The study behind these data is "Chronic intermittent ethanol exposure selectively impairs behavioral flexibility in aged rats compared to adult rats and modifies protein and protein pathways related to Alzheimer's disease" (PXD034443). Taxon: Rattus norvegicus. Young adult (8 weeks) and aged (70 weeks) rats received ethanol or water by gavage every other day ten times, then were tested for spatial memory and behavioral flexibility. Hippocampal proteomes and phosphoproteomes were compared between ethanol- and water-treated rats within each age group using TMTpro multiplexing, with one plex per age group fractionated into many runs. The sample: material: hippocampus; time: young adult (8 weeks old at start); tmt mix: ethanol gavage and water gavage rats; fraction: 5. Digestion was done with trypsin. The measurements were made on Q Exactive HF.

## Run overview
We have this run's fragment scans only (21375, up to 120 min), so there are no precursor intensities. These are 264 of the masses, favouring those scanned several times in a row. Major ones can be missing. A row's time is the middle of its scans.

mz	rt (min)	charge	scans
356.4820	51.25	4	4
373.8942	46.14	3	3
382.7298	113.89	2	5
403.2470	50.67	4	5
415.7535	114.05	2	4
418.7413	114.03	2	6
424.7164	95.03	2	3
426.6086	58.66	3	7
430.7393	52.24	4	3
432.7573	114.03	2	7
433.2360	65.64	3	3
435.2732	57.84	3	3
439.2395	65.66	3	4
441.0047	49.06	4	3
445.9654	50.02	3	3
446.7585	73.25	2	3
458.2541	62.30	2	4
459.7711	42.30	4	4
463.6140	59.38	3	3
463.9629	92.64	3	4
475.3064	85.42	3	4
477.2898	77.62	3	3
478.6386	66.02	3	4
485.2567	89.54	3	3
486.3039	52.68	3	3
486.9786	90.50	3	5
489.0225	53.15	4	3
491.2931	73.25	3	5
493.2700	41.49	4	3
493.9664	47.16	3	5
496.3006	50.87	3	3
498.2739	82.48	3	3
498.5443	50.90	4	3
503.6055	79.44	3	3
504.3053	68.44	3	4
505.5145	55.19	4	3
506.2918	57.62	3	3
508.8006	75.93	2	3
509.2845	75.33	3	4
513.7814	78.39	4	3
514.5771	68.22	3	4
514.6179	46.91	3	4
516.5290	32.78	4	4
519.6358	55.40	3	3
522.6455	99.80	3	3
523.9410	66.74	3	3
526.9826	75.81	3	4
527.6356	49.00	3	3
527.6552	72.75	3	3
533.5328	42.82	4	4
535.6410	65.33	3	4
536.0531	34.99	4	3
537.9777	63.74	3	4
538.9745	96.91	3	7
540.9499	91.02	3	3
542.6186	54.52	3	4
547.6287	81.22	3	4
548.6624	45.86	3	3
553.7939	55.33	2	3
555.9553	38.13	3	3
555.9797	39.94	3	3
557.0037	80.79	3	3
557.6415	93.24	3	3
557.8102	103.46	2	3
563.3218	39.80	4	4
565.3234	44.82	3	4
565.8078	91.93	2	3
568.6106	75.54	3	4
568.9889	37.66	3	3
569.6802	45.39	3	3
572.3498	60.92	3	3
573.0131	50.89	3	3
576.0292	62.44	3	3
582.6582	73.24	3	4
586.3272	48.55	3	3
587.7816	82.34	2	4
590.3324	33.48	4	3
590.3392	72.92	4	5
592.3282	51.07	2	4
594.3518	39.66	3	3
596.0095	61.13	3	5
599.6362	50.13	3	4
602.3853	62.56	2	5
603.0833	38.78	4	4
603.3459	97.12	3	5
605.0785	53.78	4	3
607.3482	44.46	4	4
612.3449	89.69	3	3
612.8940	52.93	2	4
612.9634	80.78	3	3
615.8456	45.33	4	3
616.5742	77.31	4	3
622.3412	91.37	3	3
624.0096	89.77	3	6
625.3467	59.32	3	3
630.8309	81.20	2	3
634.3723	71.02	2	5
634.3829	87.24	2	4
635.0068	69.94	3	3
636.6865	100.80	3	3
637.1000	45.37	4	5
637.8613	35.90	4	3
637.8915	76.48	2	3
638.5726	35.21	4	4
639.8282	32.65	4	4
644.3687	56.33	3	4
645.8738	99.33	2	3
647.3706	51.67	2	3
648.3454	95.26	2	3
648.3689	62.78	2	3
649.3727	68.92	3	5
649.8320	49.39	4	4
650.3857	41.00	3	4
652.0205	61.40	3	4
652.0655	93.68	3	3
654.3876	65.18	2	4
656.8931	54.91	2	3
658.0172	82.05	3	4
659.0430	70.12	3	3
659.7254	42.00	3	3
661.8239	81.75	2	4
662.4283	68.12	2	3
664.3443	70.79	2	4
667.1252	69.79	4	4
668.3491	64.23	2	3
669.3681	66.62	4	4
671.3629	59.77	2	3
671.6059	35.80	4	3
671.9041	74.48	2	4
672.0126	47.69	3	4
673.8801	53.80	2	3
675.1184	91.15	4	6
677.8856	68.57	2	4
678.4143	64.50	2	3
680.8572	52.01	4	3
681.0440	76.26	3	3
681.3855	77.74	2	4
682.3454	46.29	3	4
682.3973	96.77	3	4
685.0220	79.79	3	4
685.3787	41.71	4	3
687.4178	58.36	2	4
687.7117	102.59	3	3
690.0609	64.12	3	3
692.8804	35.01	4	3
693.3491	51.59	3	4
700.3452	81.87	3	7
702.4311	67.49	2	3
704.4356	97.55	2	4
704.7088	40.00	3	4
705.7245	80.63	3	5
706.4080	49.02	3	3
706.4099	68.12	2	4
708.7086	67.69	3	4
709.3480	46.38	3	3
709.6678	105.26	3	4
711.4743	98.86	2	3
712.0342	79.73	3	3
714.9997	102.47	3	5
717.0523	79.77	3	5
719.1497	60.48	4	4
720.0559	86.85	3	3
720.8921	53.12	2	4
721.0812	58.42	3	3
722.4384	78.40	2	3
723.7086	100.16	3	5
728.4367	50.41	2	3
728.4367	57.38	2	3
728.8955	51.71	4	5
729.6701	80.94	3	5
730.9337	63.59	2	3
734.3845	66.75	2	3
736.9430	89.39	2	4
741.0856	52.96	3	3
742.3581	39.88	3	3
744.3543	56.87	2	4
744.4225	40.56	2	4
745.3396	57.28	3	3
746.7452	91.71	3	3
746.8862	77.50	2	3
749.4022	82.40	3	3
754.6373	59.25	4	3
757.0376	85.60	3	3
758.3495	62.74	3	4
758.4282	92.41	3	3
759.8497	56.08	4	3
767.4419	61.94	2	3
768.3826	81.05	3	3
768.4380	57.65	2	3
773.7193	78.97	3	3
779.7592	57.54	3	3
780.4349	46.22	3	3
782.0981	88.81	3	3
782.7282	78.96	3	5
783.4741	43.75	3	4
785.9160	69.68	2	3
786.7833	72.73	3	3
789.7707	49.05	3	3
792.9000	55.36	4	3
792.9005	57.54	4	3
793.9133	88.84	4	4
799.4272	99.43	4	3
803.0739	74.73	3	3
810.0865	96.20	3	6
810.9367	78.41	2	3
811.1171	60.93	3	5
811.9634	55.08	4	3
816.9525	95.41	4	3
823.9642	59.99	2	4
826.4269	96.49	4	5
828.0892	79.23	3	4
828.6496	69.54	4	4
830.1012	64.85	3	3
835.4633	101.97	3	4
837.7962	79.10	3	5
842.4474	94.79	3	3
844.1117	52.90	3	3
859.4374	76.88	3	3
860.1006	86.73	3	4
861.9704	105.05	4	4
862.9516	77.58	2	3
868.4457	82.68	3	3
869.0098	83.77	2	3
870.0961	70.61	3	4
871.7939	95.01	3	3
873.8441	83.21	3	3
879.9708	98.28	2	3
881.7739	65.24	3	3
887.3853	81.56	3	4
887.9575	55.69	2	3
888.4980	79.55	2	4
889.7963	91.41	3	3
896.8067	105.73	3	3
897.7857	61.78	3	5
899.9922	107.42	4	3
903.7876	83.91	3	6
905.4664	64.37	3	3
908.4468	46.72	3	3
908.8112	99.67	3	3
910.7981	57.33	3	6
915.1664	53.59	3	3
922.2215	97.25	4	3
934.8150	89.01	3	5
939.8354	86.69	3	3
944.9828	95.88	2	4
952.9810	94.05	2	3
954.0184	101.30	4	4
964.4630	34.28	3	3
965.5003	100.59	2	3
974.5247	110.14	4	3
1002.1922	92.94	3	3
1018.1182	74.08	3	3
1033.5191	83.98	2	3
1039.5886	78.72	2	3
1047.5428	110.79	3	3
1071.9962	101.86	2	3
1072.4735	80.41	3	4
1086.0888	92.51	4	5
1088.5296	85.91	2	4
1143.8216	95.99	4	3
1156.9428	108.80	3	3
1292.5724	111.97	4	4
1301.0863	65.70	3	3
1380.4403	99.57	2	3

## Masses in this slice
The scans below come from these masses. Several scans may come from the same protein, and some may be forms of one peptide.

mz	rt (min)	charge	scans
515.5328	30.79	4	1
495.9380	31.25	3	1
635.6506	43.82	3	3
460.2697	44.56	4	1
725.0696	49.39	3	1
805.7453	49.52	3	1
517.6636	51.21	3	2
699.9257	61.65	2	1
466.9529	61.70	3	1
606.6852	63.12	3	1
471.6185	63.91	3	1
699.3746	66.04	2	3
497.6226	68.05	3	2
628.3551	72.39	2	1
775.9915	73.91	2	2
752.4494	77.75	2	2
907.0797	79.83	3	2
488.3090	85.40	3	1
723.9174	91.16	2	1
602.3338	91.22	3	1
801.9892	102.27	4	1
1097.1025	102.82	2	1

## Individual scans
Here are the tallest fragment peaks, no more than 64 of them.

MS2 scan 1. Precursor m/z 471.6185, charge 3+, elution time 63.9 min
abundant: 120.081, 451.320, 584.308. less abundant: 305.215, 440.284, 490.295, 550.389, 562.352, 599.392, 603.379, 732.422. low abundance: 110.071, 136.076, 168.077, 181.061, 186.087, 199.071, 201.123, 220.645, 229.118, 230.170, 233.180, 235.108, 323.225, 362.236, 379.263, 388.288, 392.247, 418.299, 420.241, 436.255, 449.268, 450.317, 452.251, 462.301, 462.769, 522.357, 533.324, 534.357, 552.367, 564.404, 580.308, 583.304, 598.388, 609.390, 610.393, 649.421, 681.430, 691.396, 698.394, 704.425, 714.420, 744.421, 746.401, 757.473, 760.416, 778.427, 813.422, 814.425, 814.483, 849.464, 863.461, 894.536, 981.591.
Ranked matches:
- [TMTpro]-GQLEMVK[TMTpro] (prob. 99%)
From: Glycerol-3-phosphate acyltransferase 1, mitochondrial (Gpam, P97564)
Assigned peaks: cleaved tag at 305.215 | b1 at 362.236 | y1 at 451.320 | a2 at 462.301 | b2 at 490.295 | y2 at 550.389 | b3 at 603.379 | y3 at 681.430 | a4 at 704.425 | b4 at 732.422 | b5 at 863.461

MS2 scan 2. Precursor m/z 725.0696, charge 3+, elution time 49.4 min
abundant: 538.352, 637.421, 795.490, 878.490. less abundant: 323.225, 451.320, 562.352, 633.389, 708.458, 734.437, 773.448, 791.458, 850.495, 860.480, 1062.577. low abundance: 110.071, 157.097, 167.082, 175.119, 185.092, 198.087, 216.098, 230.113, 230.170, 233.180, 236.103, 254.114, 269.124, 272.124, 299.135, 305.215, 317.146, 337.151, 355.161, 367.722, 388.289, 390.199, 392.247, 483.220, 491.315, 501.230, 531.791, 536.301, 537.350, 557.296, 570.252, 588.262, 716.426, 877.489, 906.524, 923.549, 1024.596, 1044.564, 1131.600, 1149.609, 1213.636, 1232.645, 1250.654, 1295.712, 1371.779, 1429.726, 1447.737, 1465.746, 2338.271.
Ranked matches:
- [TMTpro]-SVAATGSPSSTQSAVSK[TMTpro] (prob. 99%)
From: NADH dehydrogenase [ubiquinone] iron-sulfur protein 7, mitochondrial (Ndufs7, A6K8N6)
Assigned peaks: internal-SP-CO at 157.097 | internal-SP-H2O at 167.082 | internal-SP at 185.092 | internal-QS-H2O at 198.087 | internal-QS at 216.098 | internal-TQ at 230.113 | internal-SPS-H2O at 254.114 | internal-SPS at 272.124 | internal-STQ-H2O at 299.135 | cleaved tag at 305.215 | internal-STQ at 317.146 | b1 at 392.247 | y1 at 451.320 | b2 at 491.315 | internal-PSSTQ at 501.230 | y2 at 538.352 | b3 at 562.352 | internal-PSSTQS at 588.262 | b4 at 633.389 | y3 at 637.421 | y4 at 708.458 | b5-H2O at 716.426 | b5 at 734.437 | b6-H2O at 773.448 | b6 at 791.458 | y5 at 795.490 | a7 at 850.495 | b7-H2O at 860.480 | b7 at 878.490 | y6-NH3 at 906.524 | y6 at 923.549 | y7 at 1024.596 | b9-H2O at 1044.564 | b9 at 1062.577 | b10-H2O at 1131.600 | b10 at 1149.609 | b11-H2O at 1232.645 | b11 at 1250.654 | y10 at 1295.712 | b13-H2O at 1447.737 | b13 at 1465.746

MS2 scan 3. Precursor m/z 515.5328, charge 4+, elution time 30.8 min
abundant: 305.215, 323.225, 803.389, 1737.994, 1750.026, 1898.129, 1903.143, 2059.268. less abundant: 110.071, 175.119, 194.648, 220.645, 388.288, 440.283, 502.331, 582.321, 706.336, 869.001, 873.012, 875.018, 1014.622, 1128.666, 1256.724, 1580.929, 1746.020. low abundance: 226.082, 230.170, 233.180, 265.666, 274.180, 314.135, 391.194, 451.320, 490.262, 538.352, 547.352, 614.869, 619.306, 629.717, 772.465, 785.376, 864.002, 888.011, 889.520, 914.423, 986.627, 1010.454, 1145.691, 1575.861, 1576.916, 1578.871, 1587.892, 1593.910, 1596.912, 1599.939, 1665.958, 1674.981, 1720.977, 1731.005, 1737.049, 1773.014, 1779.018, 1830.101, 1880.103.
Ranked matches:
- [TMTpro]-K[TMTpro]NYNQPSEVTDR (prob. 99%)
From: CaM kinase-like vesicle-associated protein (Camkv, Q63092)
Assigned peaks: y1 at 175.119 | cleaved tag at 305.215 | internal-PSE at 314.135 | y3 at 391.194 | y4 at 490.262 | y5 at 619.306 | y6 at 706.336 | y7-H2O at 785.376 | y7 at 803.389 | y8-NH3 at 914.423 | a3 at 986.627 | b3 at 1014.622 | b4 at 1128.666 | b5 at 1256.724

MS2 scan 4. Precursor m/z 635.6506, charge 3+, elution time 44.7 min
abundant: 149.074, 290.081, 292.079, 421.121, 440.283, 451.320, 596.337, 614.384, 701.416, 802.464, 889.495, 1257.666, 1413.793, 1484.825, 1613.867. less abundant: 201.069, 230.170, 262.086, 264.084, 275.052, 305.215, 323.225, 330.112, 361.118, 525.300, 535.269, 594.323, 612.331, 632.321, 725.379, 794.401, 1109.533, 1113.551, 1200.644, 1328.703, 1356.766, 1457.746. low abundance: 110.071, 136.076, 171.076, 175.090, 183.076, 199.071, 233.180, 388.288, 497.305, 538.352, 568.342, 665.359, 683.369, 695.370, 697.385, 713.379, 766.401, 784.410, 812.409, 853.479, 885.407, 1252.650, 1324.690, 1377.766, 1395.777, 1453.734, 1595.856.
Ranked matches:
- [TMTpro]-MC[Carbamidomethyl]EAGYSTSYK[TMTpro] (prob. 99%)
From: Cathepsin B (Ctsb, P00787)
Assigned peaks: imm. Y at 136.076 | cleaved tag at 305.215 | internal-C[Carbamidomethyl]EA at 361.118 | y1 at 451.320 | y2 at 614.384 | y3 at 701.416 | y4 at 802.464 | y5 at 889.495

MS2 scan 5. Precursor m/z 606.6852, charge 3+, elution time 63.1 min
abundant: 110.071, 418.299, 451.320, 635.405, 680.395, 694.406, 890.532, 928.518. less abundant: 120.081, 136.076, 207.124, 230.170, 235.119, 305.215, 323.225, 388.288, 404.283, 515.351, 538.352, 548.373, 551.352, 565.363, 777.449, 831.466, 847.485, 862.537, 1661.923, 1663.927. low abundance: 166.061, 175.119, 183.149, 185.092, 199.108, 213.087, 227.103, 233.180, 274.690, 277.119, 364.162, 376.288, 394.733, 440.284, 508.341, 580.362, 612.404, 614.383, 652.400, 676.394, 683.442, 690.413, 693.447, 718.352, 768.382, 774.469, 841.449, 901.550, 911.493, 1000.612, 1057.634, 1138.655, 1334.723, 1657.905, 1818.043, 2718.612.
Ranked matches:
- [TMTpro]-VFEPLPHENK[TMTpro] (prob. 99%)
From: Cystatin-B (Cstb, P01041)
Assigned peaks: imm. H at 110.071 | imm. F at 120.081 | internal-EP-CO at 199.108 | internal-PH-CO at 207.124 | internal-EP at 227.103 | internal-PH at 235.119 | internal-FE at 277.119 | cleaved tag at 305.215 | internal-PHE at 364.162 | a1 at 376.288 | b1 at 404.283 | y1 at 451.320 | b2 at 551.352 | y2 at 565.363 | a3 at 652.400 | y3-H2O at 676.394 | b3 at 680.395 | y3 at 694.406 | b4 at 777.449 | y4 at 831.466 | a5 at 862.537 | b5 at 890.532 | y5-NH3 at 911.493 | y5 at 928.518 | y7 at 1138.655 | parent at 1818.043

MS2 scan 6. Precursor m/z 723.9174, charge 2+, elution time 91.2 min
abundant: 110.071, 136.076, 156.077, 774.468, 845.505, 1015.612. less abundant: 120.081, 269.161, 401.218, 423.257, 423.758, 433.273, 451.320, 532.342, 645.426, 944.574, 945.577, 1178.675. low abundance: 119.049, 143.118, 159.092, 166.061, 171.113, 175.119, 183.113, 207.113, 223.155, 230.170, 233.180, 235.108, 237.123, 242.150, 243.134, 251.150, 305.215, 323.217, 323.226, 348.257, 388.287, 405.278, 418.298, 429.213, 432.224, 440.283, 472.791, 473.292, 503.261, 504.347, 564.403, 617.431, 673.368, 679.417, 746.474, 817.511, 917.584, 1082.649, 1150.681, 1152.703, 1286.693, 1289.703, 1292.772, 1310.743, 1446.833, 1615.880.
Ranked matches:
- [TMTpro]-QVLEAVAYLH (prob. 99%)
From: CaM kinase-like vesicle-associated protein (Camkv, Q63092)
Assigned peaks: imm. H at 110.071 | imm. Y at 136.076 | internal-AV-CO at 143.118 | y1 at 156.077 | internal-AV at 171.113 | internal-AY-CO at 207.113 | internal-AY at 235.108 | internal-AVA at 242.150 | internal-LE at 243.134 | y2-H2O at 251.150 | y2 at 269.161 | cleaved tag at 305.215 | a1 at 405.278 | y3 at 432.224 | b1 at 433.273 | y4 at 503.261 | a2 at 504.347 | b2 at 532.342 | a3 at 617.431 | b3 at 645.426 | y6 at 673.368 | a4 at 746.474 | b4 at 774.468 | a5 at 817.511 | b5 at 845.505 | b6 at 944.574 | b7 at 1015.612 | a8 at 1150.681 | b8 at 1178.675 | parent at 1446.833

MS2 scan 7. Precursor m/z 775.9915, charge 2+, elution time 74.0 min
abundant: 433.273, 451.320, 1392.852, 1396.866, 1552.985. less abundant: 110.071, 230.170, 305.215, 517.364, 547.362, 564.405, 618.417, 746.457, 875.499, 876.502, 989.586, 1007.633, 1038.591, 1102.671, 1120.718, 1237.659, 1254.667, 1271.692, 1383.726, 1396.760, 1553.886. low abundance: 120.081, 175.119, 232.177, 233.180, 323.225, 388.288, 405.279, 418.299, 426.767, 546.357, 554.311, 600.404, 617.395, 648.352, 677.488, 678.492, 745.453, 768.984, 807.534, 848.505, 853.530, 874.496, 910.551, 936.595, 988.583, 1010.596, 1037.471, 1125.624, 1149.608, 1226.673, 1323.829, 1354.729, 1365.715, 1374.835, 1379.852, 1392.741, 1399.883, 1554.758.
Ranked matches:
- [TMTpro]-QIAQEIIK[TMTpro] (prob. 99%)
From: Kinase suppressor of ras 1 (Ksr1, A0A8I6AAT0)
Assigned peaks: cleaved tag at 305.215 | a1 at 405.279 | b1 at 433.273 | y1 at 451.320 | b2 at 546.357 | y2 at 564.405 | b3 at 617.395 | y3 at 677.488 | b4 at 745.453 | b5 at 874.496

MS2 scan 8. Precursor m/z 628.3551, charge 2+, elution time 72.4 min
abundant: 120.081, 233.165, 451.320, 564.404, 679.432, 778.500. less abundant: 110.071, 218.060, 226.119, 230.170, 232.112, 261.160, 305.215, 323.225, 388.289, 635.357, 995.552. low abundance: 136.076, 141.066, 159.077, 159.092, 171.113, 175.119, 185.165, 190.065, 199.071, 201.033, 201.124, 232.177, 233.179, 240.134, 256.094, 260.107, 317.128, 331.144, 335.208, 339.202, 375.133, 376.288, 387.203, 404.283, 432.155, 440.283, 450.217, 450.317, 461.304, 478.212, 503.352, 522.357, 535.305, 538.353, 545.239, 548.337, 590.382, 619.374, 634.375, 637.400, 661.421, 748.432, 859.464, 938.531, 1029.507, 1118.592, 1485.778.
Ranked matches:
- FLGC[Carbamidomethyl]VDIK[TMTpro] (prob. 99%)
From: 26S proteasome non-ATPase regulatory subunit 13 (Psmd13, B0BN93)
Assigned peaks: imm. F at 120.081 | internal-LG at 171.113 | internal-GC[Carbamidomethyl]-CO at 190.065 | internal-GC[Carbamidomethyl] at 218.060 | internal-C[Carbamidomethyl]V-CO at 232.112 | a2 at 233.165 | internal-C[Carbamidomethyl]V at 260.107 | b2 at 261.160 | cleaved tag at 305.215 | internal-GC[Carbamidomethyl]V at 317.128 | internal-LGC[Carbamidomethyl] at 331.144 | internal-C[Carbamidomethyl]VD at 375.133 | internal-GC[Carbamidomethyl]VD at 432.155 | a4 at 450.217 | y1 at 451.320 | b4 at 478.212 | y2 at 564.404 | y3-H2O at 661.421 | y3 at 679.432 | y4 at 778.500 | y5 at 938.531 | y6 at 995.552

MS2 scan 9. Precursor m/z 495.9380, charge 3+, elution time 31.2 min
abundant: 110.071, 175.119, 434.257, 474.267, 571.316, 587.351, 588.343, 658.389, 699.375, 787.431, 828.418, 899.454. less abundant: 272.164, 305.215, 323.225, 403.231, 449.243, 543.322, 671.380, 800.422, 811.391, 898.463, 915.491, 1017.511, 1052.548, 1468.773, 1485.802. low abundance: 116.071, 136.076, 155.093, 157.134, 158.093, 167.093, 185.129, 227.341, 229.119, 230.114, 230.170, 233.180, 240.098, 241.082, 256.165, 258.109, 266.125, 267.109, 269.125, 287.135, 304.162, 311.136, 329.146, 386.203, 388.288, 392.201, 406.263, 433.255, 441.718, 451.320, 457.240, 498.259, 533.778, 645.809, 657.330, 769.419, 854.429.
Ranked matches:
- [TMTpro]-EHQEALAVER (prob. 99%)
From: Lon protease homolog, mitochondrial (Lonp1, Q924S5)
Assigned peaks: imm. H at 110.071 | internal-AL-CO at 157.134 | y1-NH3 at 158.093 | y1 at 175.119 | internal-AL at 185.129 | internal-VE at 229.119 | internal-QE-CO at 230.114 | internal-QE-H2O at 240.098 | internal-ALA at 256.165 | internal-QE at 258.109 | internal-HQ at 266.125 | y2-NH3 at 287.135 | y2 at 304.162 | cleaved tag at 305.215 | internal-QEA-H2O at 311.136 | internal-QEA at 329.146 | y3-NH3 at 386.203 | y3 at 403.231 | a1 at 406.263 | b1 at 434.257 | b5-NH3++ at 441.718 | y8-H2O++ at 449.243 | y4-NH3 at 457.240 | y4 at 474.267 | b6-NH3++ at 498.259 | b7-NH3++ at 533.778 | a2 at 543.322 | b2 at 571.316 | y5 at 587.351 | y6 at 658.389 | a3 at 671.380 | b3 at 699.375 | y7-H2O at 769.419 | y7 at 787.431 | a4 at 800.422 | b4-NH3 at 811.391 | b4 at 828.418 | y8-NH3 at 898.463 | b5 at 899.454 | y8 at 915.491 | y9 at 1052.548 | parent at 1485.802

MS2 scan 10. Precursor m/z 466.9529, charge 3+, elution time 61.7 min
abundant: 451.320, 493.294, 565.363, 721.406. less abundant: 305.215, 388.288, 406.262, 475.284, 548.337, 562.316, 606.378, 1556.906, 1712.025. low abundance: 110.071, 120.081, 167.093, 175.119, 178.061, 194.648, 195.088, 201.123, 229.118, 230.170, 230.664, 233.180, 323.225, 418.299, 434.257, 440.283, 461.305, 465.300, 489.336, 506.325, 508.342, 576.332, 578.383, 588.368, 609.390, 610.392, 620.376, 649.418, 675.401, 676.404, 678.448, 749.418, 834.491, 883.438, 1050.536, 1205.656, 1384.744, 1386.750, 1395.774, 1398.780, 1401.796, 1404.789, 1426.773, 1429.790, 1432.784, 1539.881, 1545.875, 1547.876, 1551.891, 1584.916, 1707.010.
Ranked matches:
- [TMTpro]-TSLDINK[TMTpro] (prob. 99%)
From: Kinase suppressor of ras 1 (Ksr1, A0A8I6AAT0)
Assigned peaks: internal-SL at 201.123 | internal-LD at 229.118 | cleaved tag at 305.215 | b1 at 406.262 | y1 at 451.320 | a2 at 465.300 | b2-H2O at 475.284 | b2 at 493.294 | y2-NH3 at 548.337 | y2 at 565.363 | a3 at 578.383 | b3-H2O at 588.368 | b3 at 606.378 | y3 at 678.448 | b4 at 721.406 | b5 at 834.491

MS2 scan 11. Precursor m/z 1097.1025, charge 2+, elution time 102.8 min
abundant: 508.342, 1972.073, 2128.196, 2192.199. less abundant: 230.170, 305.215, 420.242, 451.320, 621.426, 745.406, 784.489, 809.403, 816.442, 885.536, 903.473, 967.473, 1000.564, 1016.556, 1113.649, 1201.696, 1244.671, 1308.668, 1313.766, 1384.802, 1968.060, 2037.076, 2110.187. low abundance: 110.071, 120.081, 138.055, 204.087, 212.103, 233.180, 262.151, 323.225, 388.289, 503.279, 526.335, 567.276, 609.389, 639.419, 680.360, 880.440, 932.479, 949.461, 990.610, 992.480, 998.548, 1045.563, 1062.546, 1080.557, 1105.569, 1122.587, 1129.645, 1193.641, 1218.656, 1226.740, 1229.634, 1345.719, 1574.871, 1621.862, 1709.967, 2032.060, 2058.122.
Ranked matches:
- [TMTpro]-DM[Oxidation]LEASILDTYLGK[TMTpro] (prob. 99%)
From: T-complex protein 1 subunit theta (Cct8, D4ACB8)
Assigned peaks: cleaved tag at 305.215 | b1 at 420.242 | y1 at 451.320 | b2-CH4SO at 503.279 | y2 at 508.342 | b2 at 567.276 | y3 at 621.426 | b3 at 680.360 | b4-CH4SO at 745.406 | y4 at 784.489 | b4 at 809.403 | b5-CH4SO at 816.442 | b5 at 880.440 | y5 at 885.536 | b6-CH4SO at 903.473 | b6-H2O at 949.461 | b6 at 967.473 | y6 at 1000.564 | b7-CH4SO at 1016.556 | b7-H2O at 1062.546 | b7 at 1080.557 | y7 at 1113.649 | b8-CH4SO at 1129.645 | b8 at 1193.641 | y8 at 1226.740 | b9-CH4SO at 1244.671 | b9 at 1308.668 | y9 at 1313.766 | b10-CH4SO at 1345.719 | y10 at 1384.802 | b12-CH4SO at 1621.862 | y13-CH4SO at 1709.967

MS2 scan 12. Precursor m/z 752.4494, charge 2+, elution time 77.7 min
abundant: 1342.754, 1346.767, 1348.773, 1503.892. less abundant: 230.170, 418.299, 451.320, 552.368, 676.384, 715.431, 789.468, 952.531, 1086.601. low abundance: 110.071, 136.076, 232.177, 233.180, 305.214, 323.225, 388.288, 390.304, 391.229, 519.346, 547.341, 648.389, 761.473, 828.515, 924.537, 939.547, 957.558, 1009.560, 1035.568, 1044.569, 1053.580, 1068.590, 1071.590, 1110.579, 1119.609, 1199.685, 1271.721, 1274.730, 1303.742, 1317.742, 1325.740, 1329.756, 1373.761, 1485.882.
Ranked matches:
- [TMTpro]-LEELYTK[TMTpro] (prob. 99%)
From: 26S proteasome non-ATPase regulatory subunit 13 (Psmd13, B0BN93)
Assigned peaks: imm. Y at 136.076 | cleaved tag at 305.214 | a1 at 390.304 | b1 at 418.299 | y1 at 451.320 | a2 at 519.346 | b2 at 547.341 | y2 at 552.368 | a3 at 648.389 | b3 at 676.384 | y3 at 715.431 | a4 at 761.473 | b4 at 789.468 | y4 at 828.515 | a5 at 924.537 | y5-H2O at 939.547 | b5 at 952.531 | y5 at 957.558 | b6-H2O at 1035.568 | b6 at 1053.580 | y6-H2O at 1068.590 | y6 at 1086.601 | parent at 1503.892

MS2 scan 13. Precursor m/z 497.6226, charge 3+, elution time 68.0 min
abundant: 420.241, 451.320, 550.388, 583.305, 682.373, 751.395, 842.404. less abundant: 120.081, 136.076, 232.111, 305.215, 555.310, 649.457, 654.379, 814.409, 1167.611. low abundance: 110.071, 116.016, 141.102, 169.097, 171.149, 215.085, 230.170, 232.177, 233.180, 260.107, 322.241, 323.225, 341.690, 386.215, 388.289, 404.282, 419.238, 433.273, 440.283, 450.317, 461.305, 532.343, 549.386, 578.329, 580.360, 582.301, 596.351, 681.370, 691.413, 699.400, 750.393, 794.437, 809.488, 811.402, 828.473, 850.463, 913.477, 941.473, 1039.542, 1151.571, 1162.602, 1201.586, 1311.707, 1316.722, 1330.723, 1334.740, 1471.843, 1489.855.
Ranked matches:
- [TMTpro]-DYVC[Carbamidomethyl]VVK[TMTpro] (prob. 99%)
From: Basal cell adhesion molecule (Bcam, Q9ESS6)
Assigned peaks: imm. Y at 136.076 | internal-VC[Carbamidomethyl]-CO at 232.111 | internal-VC[Carbamidomethyl] at 260.107 | cleaved tag at 305.215 | b1 at 420.241 | y1 at 451.320 | y2 at 550.388 | a2 at 555.310 | b2 at 583.305 | y3 at 649.457 | a3 at 654.379 | b3 at 682.373 | y4 at 809.488 | a4 at 814.409 | b4 at 842.404 | a5 at 913.477 | b5 at 941.473

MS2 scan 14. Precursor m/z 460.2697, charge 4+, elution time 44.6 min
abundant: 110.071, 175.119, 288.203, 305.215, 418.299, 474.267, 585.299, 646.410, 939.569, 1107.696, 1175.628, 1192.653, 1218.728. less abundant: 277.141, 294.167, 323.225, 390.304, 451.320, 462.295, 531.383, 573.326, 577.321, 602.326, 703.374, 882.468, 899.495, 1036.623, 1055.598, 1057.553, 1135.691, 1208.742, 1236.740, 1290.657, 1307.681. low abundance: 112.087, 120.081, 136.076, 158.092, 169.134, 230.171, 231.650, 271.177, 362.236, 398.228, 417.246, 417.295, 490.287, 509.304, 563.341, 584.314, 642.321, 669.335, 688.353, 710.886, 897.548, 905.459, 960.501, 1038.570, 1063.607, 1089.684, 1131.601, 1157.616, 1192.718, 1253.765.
Ranked matches:
- [TMTpro]-LLDHRPVTQGEIR (prob. 99%)
From: Biogenesis of lysosome-related organelles complex 1 subunit 5 (Bloc1s5, B2GV52)
Assigned peaks: imm. H at 110.071 | imm. R-NH3 at 112.087 | y1-NH3 at 158.092 | y1 at 175.119 | y2-NH3 at 271.177 | y2 at 288.203 | internal-HR at 294.167 | cleaved tag at 305.215 | a1 at 390.304 | y10+++ at 398.228 | y3 at 417.246 | b1 at 418.299 | y4 at 474.267 | internal-HRPV at 490.287 | b2 at 531.383 | y5-H2O at 584.314 | y5-NH3 at 585.299 | y5 at 602.326 | b3 at 646.410 | y6 at 703.374 | y12++ at 710.886 | y8-NH3 at 882.468 | y8 at 899.495 | b5 at 939.569 | b6 at 1036.623 | y9-NH3 at 1038.570 | y9 at 1055.598 | a7 at 1107.696 | b7 at 1135.691 | y10-NH3 at 1175.628 | y10 at 1192.653 | a8 at 1208.742 | b8-H2O at 1218.728 | b8 at 1236.740 | y11-NH3 at 1290.657 | y11 at 1307.681

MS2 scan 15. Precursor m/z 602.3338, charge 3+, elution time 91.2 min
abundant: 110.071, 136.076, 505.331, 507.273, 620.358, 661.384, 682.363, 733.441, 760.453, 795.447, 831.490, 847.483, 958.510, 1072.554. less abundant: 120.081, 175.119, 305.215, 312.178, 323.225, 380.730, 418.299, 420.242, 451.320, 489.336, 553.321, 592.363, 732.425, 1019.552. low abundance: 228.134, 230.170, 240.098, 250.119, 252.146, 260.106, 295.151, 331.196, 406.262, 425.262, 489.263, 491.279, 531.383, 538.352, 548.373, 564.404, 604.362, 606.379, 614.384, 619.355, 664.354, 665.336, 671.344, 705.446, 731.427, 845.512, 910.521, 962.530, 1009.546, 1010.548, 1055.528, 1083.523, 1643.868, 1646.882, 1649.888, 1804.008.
Ranked matches:
- [TMTpro]-N[Deamidated]SLINYLEQIHR (prob. 99%)
From: Carboxypeptidase E (Cpe, P15087)
Assigned peaks: imm. H at 110.071 | imm. Y at 136.076 | y1 at 175.119 | internal-IN at 228.134 | y2-NH3 at 295.151 | cleaved tag at 305.215 | y2 at 312.178 | b1 at 420.242 | y3 at 425.262 | b2-H2O at 489.263 | b2 at 507.273 | y4 at 553.321 | a3 at 592.363 | b3 at 620.358 | y5-H2O at 664.354 | y5-NH3 at 665.336 | y5 at 682.363 | a4 at 705.446 | b4 at 733.441 | y6 at 795.447 | b5 at 847.483 | y7 at 958.510 | b6 at 1010.548 | y8-NH3 at 1055.528 | y8 at 1072.554

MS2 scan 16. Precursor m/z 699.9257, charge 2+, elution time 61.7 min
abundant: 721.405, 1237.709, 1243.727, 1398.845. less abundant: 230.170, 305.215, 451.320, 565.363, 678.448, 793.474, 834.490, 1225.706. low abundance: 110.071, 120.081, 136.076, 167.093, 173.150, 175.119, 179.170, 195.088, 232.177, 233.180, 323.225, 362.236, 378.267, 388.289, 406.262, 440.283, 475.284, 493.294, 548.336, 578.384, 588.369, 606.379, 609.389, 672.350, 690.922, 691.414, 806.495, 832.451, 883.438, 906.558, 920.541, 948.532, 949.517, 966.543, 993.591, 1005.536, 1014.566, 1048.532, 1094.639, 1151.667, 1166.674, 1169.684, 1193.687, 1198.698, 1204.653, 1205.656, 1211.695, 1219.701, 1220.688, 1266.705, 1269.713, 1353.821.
Same neutral mass as scan 10, in a different charge state and at about the same time. Shared peaks include that scan's b1, b2, b3, b4, b5, y1, y2 and y3.
Ranked matches:
- [TMTpro]-TSLDINK[TMTpro] (prob. 99%)
From: Kinase suppressor of ras 1 (Ksr1, A0A8I6AAT0)
Assigned peaks: cleaved tag at 305.215 | a1 at 378.267 | b1 at 406.262 | y1 at 451.320 | b2-H2O at 475.284 | b2 at 493.294 | y2-NH3 at 548.336 | y2 at 565.363 | a3 at 578.384 | b3-H2O at 588.369 | b3 at 606.379 | y3 at 678.448 | parent-H2O++ at 690.922 | parent-NH3++ at 691.414 | b4 at 721.405 | y4 at 793.474 | a5 at 806.495 | b5 at 834.490 | y5 at 906.558 | a6 at 920.541 | b6 at 948.532 | y6 at 993.591 | parent at 1398.845

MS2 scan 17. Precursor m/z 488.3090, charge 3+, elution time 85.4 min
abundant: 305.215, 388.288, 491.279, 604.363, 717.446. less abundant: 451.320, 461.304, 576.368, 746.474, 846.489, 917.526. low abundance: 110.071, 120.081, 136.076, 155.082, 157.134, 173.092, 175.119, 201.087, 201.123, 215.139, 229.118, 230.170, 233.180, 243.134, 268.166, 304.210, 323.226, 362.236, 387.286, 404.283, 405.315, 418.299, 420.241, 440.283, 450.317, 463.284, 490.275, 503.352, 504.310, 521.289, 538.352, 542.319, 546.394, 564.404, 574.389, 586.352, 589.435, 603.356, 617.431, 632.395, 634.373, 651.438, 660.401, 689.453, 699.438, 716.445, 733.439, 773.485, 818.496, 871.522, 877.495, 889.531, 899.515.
Ranked matches: none found

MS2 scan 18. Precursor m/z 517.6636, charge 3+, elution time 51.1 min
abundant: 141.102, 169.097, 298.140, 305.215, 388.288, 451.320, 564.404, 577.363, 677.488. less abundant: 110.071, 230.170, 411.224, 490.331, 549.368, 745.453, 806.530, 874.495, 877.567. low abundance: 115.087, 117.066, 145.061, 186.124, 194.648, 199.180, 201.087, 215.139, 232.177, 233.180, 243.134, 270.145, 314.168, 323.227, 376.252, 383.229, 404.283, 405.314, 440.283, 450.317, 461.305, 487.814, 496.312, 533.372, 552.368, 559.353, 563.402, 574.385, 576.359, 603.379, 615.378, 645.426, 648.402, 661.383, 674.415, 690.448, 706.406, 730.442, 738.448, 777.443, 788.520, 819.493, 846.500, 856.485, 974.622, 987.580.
The same neutral mass as scan 7, at another charge, but 23 min earlier. The peaks in common include that scan's b4, b5, y1, y2 and y3.
Ranked matches:
- [TMTpro]-QIAQEIIK[TMTpro] (prob. 85%)
- [TMTpro]-QIQAEIIK[TMTpro] (prob. 5%)
The peaks leave doubt about the order of one residue pair.
From: Kinase suppressor of ras 1 (Ksr1, A0A8I6AAT0)
Assigned peaks (best match): cleaved tag at 305.215 | y1 at 451.320 | y2 at 564.404 | y3 at 677.488 | b4 at 745.453 | y4-H2O at 788.520 | y4 at 806.530 | a5 at 846.500 | b5-H2O at 856.485 | b5 at 874.495 | b6 at 987.580

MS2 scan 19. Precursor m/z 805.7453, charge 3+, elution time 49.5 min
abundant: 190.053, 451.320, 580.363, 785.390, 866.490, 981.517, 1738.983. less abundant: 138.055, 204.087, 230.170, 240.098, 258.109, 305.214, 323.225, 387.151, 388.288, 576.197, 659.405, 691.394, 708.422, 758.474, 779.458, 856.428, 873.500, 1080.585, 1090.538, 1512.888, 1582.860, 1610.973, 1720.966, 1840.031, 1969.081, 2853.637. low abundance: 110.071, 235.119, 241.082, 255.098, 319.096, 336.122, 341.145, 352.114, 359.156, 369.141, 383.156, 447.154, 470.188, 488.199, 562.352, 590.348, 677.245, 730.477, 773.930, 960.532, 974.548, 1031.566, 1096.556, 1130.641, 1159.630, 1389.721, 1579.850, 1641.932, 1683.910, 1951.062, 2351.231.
Ranked matches:
- [Acetyl]-M[Oxidation]EQETPEK[TMTpro]VDSAQEK[TMTpro] (prob. 99%)
From: Jouberin (Ahi1, Q6DTM3)
Assigned peaks: b1 at 190.053 | internal-EQ-H2O at 240.098 | b2-CH4SO at 255.098 | internal-EQ at 258.109 | cleaved tag at 305.214 | b2 at 319.096 | internal-QET-H2O at 341.145 | internal-QET at 359.156 | internal-EQE-H2O at 369.141 | b3-CH4SO at 383.156 | internal-EQE at 387.151 | b3 at 447.154 | y1 at 451.320 | internal-EQET at 488.199 | y2-H2O at 562.352 | b4 at 576.197 | y2 at 580.363 | internal-PEK[TMTpro] at 659.405 | b5 at 677.245 | y3-NH3 at 691.394 | y3 at 708.422 | internal-PEK[TMTpro]V at 758.474 | y4 at 779.458 | y5 at 866.490 | internal-PEK[TMTpro]VD at 873.500 | internal-PEK[TMTpro]VDS at 960.532 | y6 at 981.517 | y7 at 1080.585 | y8 at 1512.888 | y9 at 1641.932 | y10-H2O at 1720.966 | y10 at 1738.983 | y11 at 1840.031 | y12-H2O at 1951.062 | y12 at 1969.081

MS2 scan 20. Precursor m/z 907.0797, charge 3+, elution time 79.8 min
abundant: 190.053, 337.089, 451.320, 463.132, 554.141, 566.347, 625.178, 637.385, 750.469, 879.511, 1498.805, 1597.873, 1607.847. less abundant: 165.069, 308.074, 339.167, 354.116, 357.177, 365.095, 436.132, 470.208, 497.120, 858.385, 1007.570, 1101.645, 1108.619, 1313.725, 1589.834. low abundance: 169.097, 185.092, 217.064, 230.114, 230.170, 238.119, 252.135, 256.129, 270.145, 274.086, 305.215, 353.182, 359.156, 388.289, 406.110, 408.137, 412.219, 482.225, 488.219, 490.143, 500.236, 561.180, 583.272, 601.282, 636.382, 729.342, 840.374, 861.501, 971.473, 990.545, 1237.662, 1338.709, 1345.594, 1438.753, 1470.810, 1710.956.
Ranked matches:
- [Acetyl]-M[Oxidation]M[Oxidation]C[Carbamidomethyl]GAPSATMPATTETQEIADK[TMTpro] (prob. 99%)
From: Cystatin-B (Cstb, P01041)
Assigned peaks: internal-AP at 169.097 | internal-PS at 185.092 | b1 at 190.053 | internal-TQ at 230.114 | internal-APS-H2O at 238.119 | internal-PAT-H2O at 252.135 | internal-APS at 256.129 | internal-PAT at 270.145 | cleaved tag at 305.215 | internal-M[Oxidation]C[Carbamidomethyl] at 308.074 | b2 at 337.089 | internal-PSAT at 357.177 | internal-ETQ at 359.156 | internal-M[Oxidation]C[Carbamidomethyl]G at 365.095 | internal-M[Oxidation]C[Carbamidomethyl]GA at 436.132 | y1 at 451.320 | internal-PSATM at 488.219 | b4-CH4SO at 490.143 | b3 at 497.120 | internal-PATTE at 500.236 | b4 at 554.141 | b5-CH4SO at 561.180 | y2 at 566.347 | internal-PATTET at 601.282 | b5 at 625.178 | y3 at 637.385 | y4 at 750.469 | y5-H2O at 861.501 | y5 at 879.511 | y6-NH3 at 990.545 | y6 at 1007.570 | y7 at 1108.619 | y8 at 1237.662 | y9 at 1338.709 | y12-H2O at 1589.834 | y12 at 1607.847

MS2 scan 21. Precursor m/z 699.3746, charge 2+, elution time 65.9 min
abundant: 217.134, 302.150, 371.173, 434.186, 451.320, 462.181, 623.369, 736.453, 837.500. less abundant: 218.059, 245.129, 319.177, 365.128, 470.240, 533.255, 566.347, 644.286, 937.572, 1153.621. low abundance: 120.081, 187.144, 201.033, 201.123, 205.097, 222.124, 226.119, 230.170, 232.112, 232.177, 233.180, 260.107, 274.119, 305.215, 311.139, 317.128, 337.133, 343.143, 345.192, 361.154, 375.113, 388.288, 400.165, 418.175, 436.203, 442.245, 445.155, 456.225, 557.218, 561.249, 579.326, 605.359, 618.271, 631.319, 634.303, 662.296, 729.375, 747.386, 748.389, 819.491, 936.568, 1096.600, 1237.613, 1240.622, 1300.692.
Ranked matches:
- PFGC[Carbamidomethyl]VTLGDK[TMTpro] (prob. 99%)
From: CaM kinase-like vesicle-associated protein (Camkv, Q63092)
Assigned peaks: imm. F at 120.081 | internal-VT at 201.123 | internal-FG at 205.097 | a2 at 217.134 | internal-GC[Carbamidomethyl] at 218.059 | internal-C[Carbamidomethyl]V-CO at 232.112 | b2 at 245.129 | internal-C[Carbamidomethyl]V at 260.107 | b3 at 302.150 | cleaved tag at 305.215 | internal-GC[Carbamidomethyl]V at 317.128 | internal-C[Carbamidomethyl]VT-H2O at 343.143 | internal-C[Carbamidomethyl]VT at 361.154 | internal-FGC[Carbamidomethyl] at 365.128 | internal-GC[Carbamidomethyl]VT at 418.175 | a4 at 434.186 | y1 at 451.320 | b4 at 462.181 | a5 at 533.255 | b5 at 561.249 | y2 at 566.347 | y3-H2O at 605.359 | y3 at 623.369 | a6 at 634.303 | b6-H2O at 644.286 | b6 at 662.296 | y4 at 736.453 | y5-H2O at 819.491 | y5 at 837.500 | y6 at 936.568 | y7 at 1096.600 | y8 at 1153.621 | y9 at 1300.692

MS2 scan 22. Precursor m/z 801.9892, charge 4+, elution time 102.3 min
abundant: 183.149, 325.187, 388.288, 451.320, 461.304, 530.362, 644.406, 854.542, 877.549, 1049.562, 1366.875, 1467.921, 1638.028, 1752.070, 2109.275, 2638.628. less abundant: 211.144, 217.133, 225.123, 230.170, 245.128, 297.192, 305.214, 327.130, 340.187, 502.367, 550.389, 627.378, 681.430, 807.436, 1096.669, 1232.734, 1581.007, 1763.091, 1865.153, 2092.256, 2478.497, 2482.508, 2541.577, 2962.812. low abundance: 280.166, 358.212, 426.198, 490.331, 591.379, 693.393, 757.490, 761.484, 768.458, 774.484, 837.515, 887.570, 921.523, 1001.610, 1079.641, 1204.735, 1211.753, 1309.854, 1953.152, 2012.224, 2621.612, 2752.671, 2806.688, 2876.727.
Ranked matches:
- [Acetyl]-SLPLNPK[TMTpro]PFLNGLTGK[TMTpro]PVMVK[TMTpro] (prob. 99%)
From: Small nuclear ribonucleoprotein F (Snrpf, A6IFZ1)
Assigned peaks: internal-LP-CO at 183.149 | internal-LP at 211.144 | internal-PF-CO at 217.133 | b2-H2O at 225.123 | internal-PF at 245.128 | cleaved tag at 305.214 | internal-PLN at 325.187 | b3 at 340.187 | internal-PFL at 358.212 | y1 at 451.320 | internal-GK[TMTpro] at 490.331 | internal-PK[TMTpro]-CO at 502.367 | internal-PK[TMTpro] at 530.362 | y2 at 550.389 | internal-TGK[TMTpro] at 591.379 | internal-NPK[TMTpro] at 644.406 | y3 at 681.430 | internal-LNPK[TMTpro] at 757.490 | internal-PK[TMTpro]PF at 774.484 | internal-PLNPK[TMTpro] at 854.542 | y5 at 877.549 | internal-PK[TMTpro]PFL at 887.570 | internal-PK[TMTpro]PFLN at 1001.610 | b7-NH3 at 1079.641 | b7 at 1096.669 | y6 at 1309.854 | y7 at 1366.875 | y8 at 1467.921 | y9 at 1581.007 | y10 at 1638.028 | y11 at 1752.070 | y12 at 1865.153 | y13 at 2012.224 | y14-NH3 at 2092.256 | y14 at 2109.275 | y15 at 2541.577 | y16-NH3 at 2621.612 | y16 at 2638.628 | y17 at 2752.671 | y19 at 2962.812

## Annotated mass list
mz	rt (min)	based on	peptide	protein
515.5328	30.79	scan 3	[TMTpro]-K[TMTpro]NYNQPSEVTDR	Camkv
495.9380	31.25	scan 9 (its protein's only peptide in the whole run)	[TMTpro]-EHQEALAVER	Lonp1 (rests on one peptide)
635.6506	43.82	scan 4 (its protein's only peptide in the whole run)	[TMTpro]-MC[Carbamidomethyl]EAGYSTSYK[TMTpro]	Ctsb (rests on one peptide)
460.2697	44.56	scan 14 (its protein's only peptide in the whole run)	[TMTpro]-LLDHRPVTQGEIR	Bloc1s5 (rests on one peptide)
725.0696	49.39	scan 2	[TMTpro]-SVAATGSPSSTQSAVSK[TMTpro]	Ndufs7
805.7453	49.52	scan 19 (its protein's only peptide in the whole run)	[Acetyl]-M[Oxidation]EQETPEK[TMTpro]VDSAQEK[TMTpro]	Ahi1 (rests on one peptide)
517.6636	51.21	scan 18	[TMTpro]-QIAQEIIK[TMTpro]	Ksr1
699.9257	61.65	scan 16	[TMTpro]-TSLDINK[TMTpro]	Ksr1
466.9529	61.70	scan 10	[TMTpro]-TSLDINK[TMTpro]	Ksr1
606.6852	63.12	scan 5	[TMTpro]-VFEPLPHENK[TMTpro]	Cstb
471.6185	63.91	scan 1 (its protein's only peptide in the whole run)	[TMTpro]-GQLEMVK[TMTpro]	Gpam (rests on one peptide)
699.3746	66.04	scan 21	PFGC[Carbamidomethyl]VTLGDK[TMTpro]	Camkv
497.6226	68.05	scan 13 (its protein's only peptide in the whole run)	[TMTpro]-DYVC[Carbamidomethyl]VVK[TMTpro]	Bcam (rests on one peptide)
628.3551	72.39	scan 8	FLGC[Carbamidomethyl]VDIK[TMTpro]	Psmd13
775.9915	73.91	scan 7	[TMTpro]-QIAQEIIK[TMTpro]	Ksr1
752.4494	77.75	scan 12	[TMTpro]-LEELYTK[TMTpro]	Psmd13
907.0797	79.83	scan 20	[Acetyl]-M[Oxidation]M[Oxidation]C[Carbamidomethyl]GAPSATMPATTETQEIADK[TMTpro]	Cstb
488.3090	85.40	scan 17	unknown	-
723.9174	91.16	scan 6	[TMTpro]-QVLEAVAYLH	Camkv
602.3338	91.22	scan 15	[TMTpro]-N[Deamidated]SLINYLEQIHR	Cpe
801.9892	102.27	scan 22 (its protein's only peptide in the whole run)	[Acetyl]-SLPLNPK[TMTpro]PFLNGLTGK[TMTpro]PVMVK[TMTpro]	Snrpf (rests on one peptide)
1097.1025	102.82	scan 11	[TMTpro]-DM[Oxidation]LEASILDTYLGK[TMTpro]	Cct8

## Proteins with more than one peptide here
- Scans 3, 6 and 21: 3 peptides of CaM kinase-like vesicle-associated protein (Camkv, Q63092). These scans cover residues 2-23 and 128-137 of its 504 residues.
- Scans 5 and 20: 2 peptides of Cystatin-B (Cstb, P01041). These scans cover residues 1-22 and 69-78 of its 98 residues.
- Scans 7, 10, 16 and 18: 2 peptides of Kinase suppressor of ras 1 (Ksr1, A0A8I6AAT0). These scans cover residues 668-674 and 677-684 of its 915 residues.
- Scans 8 and 12: 2 peptides of 26S proteasome non-ATPase regulatory subunit 13 (Psmd13, B0BN93). These scans cover residues 25-31 and 179-186 of its 376 residues.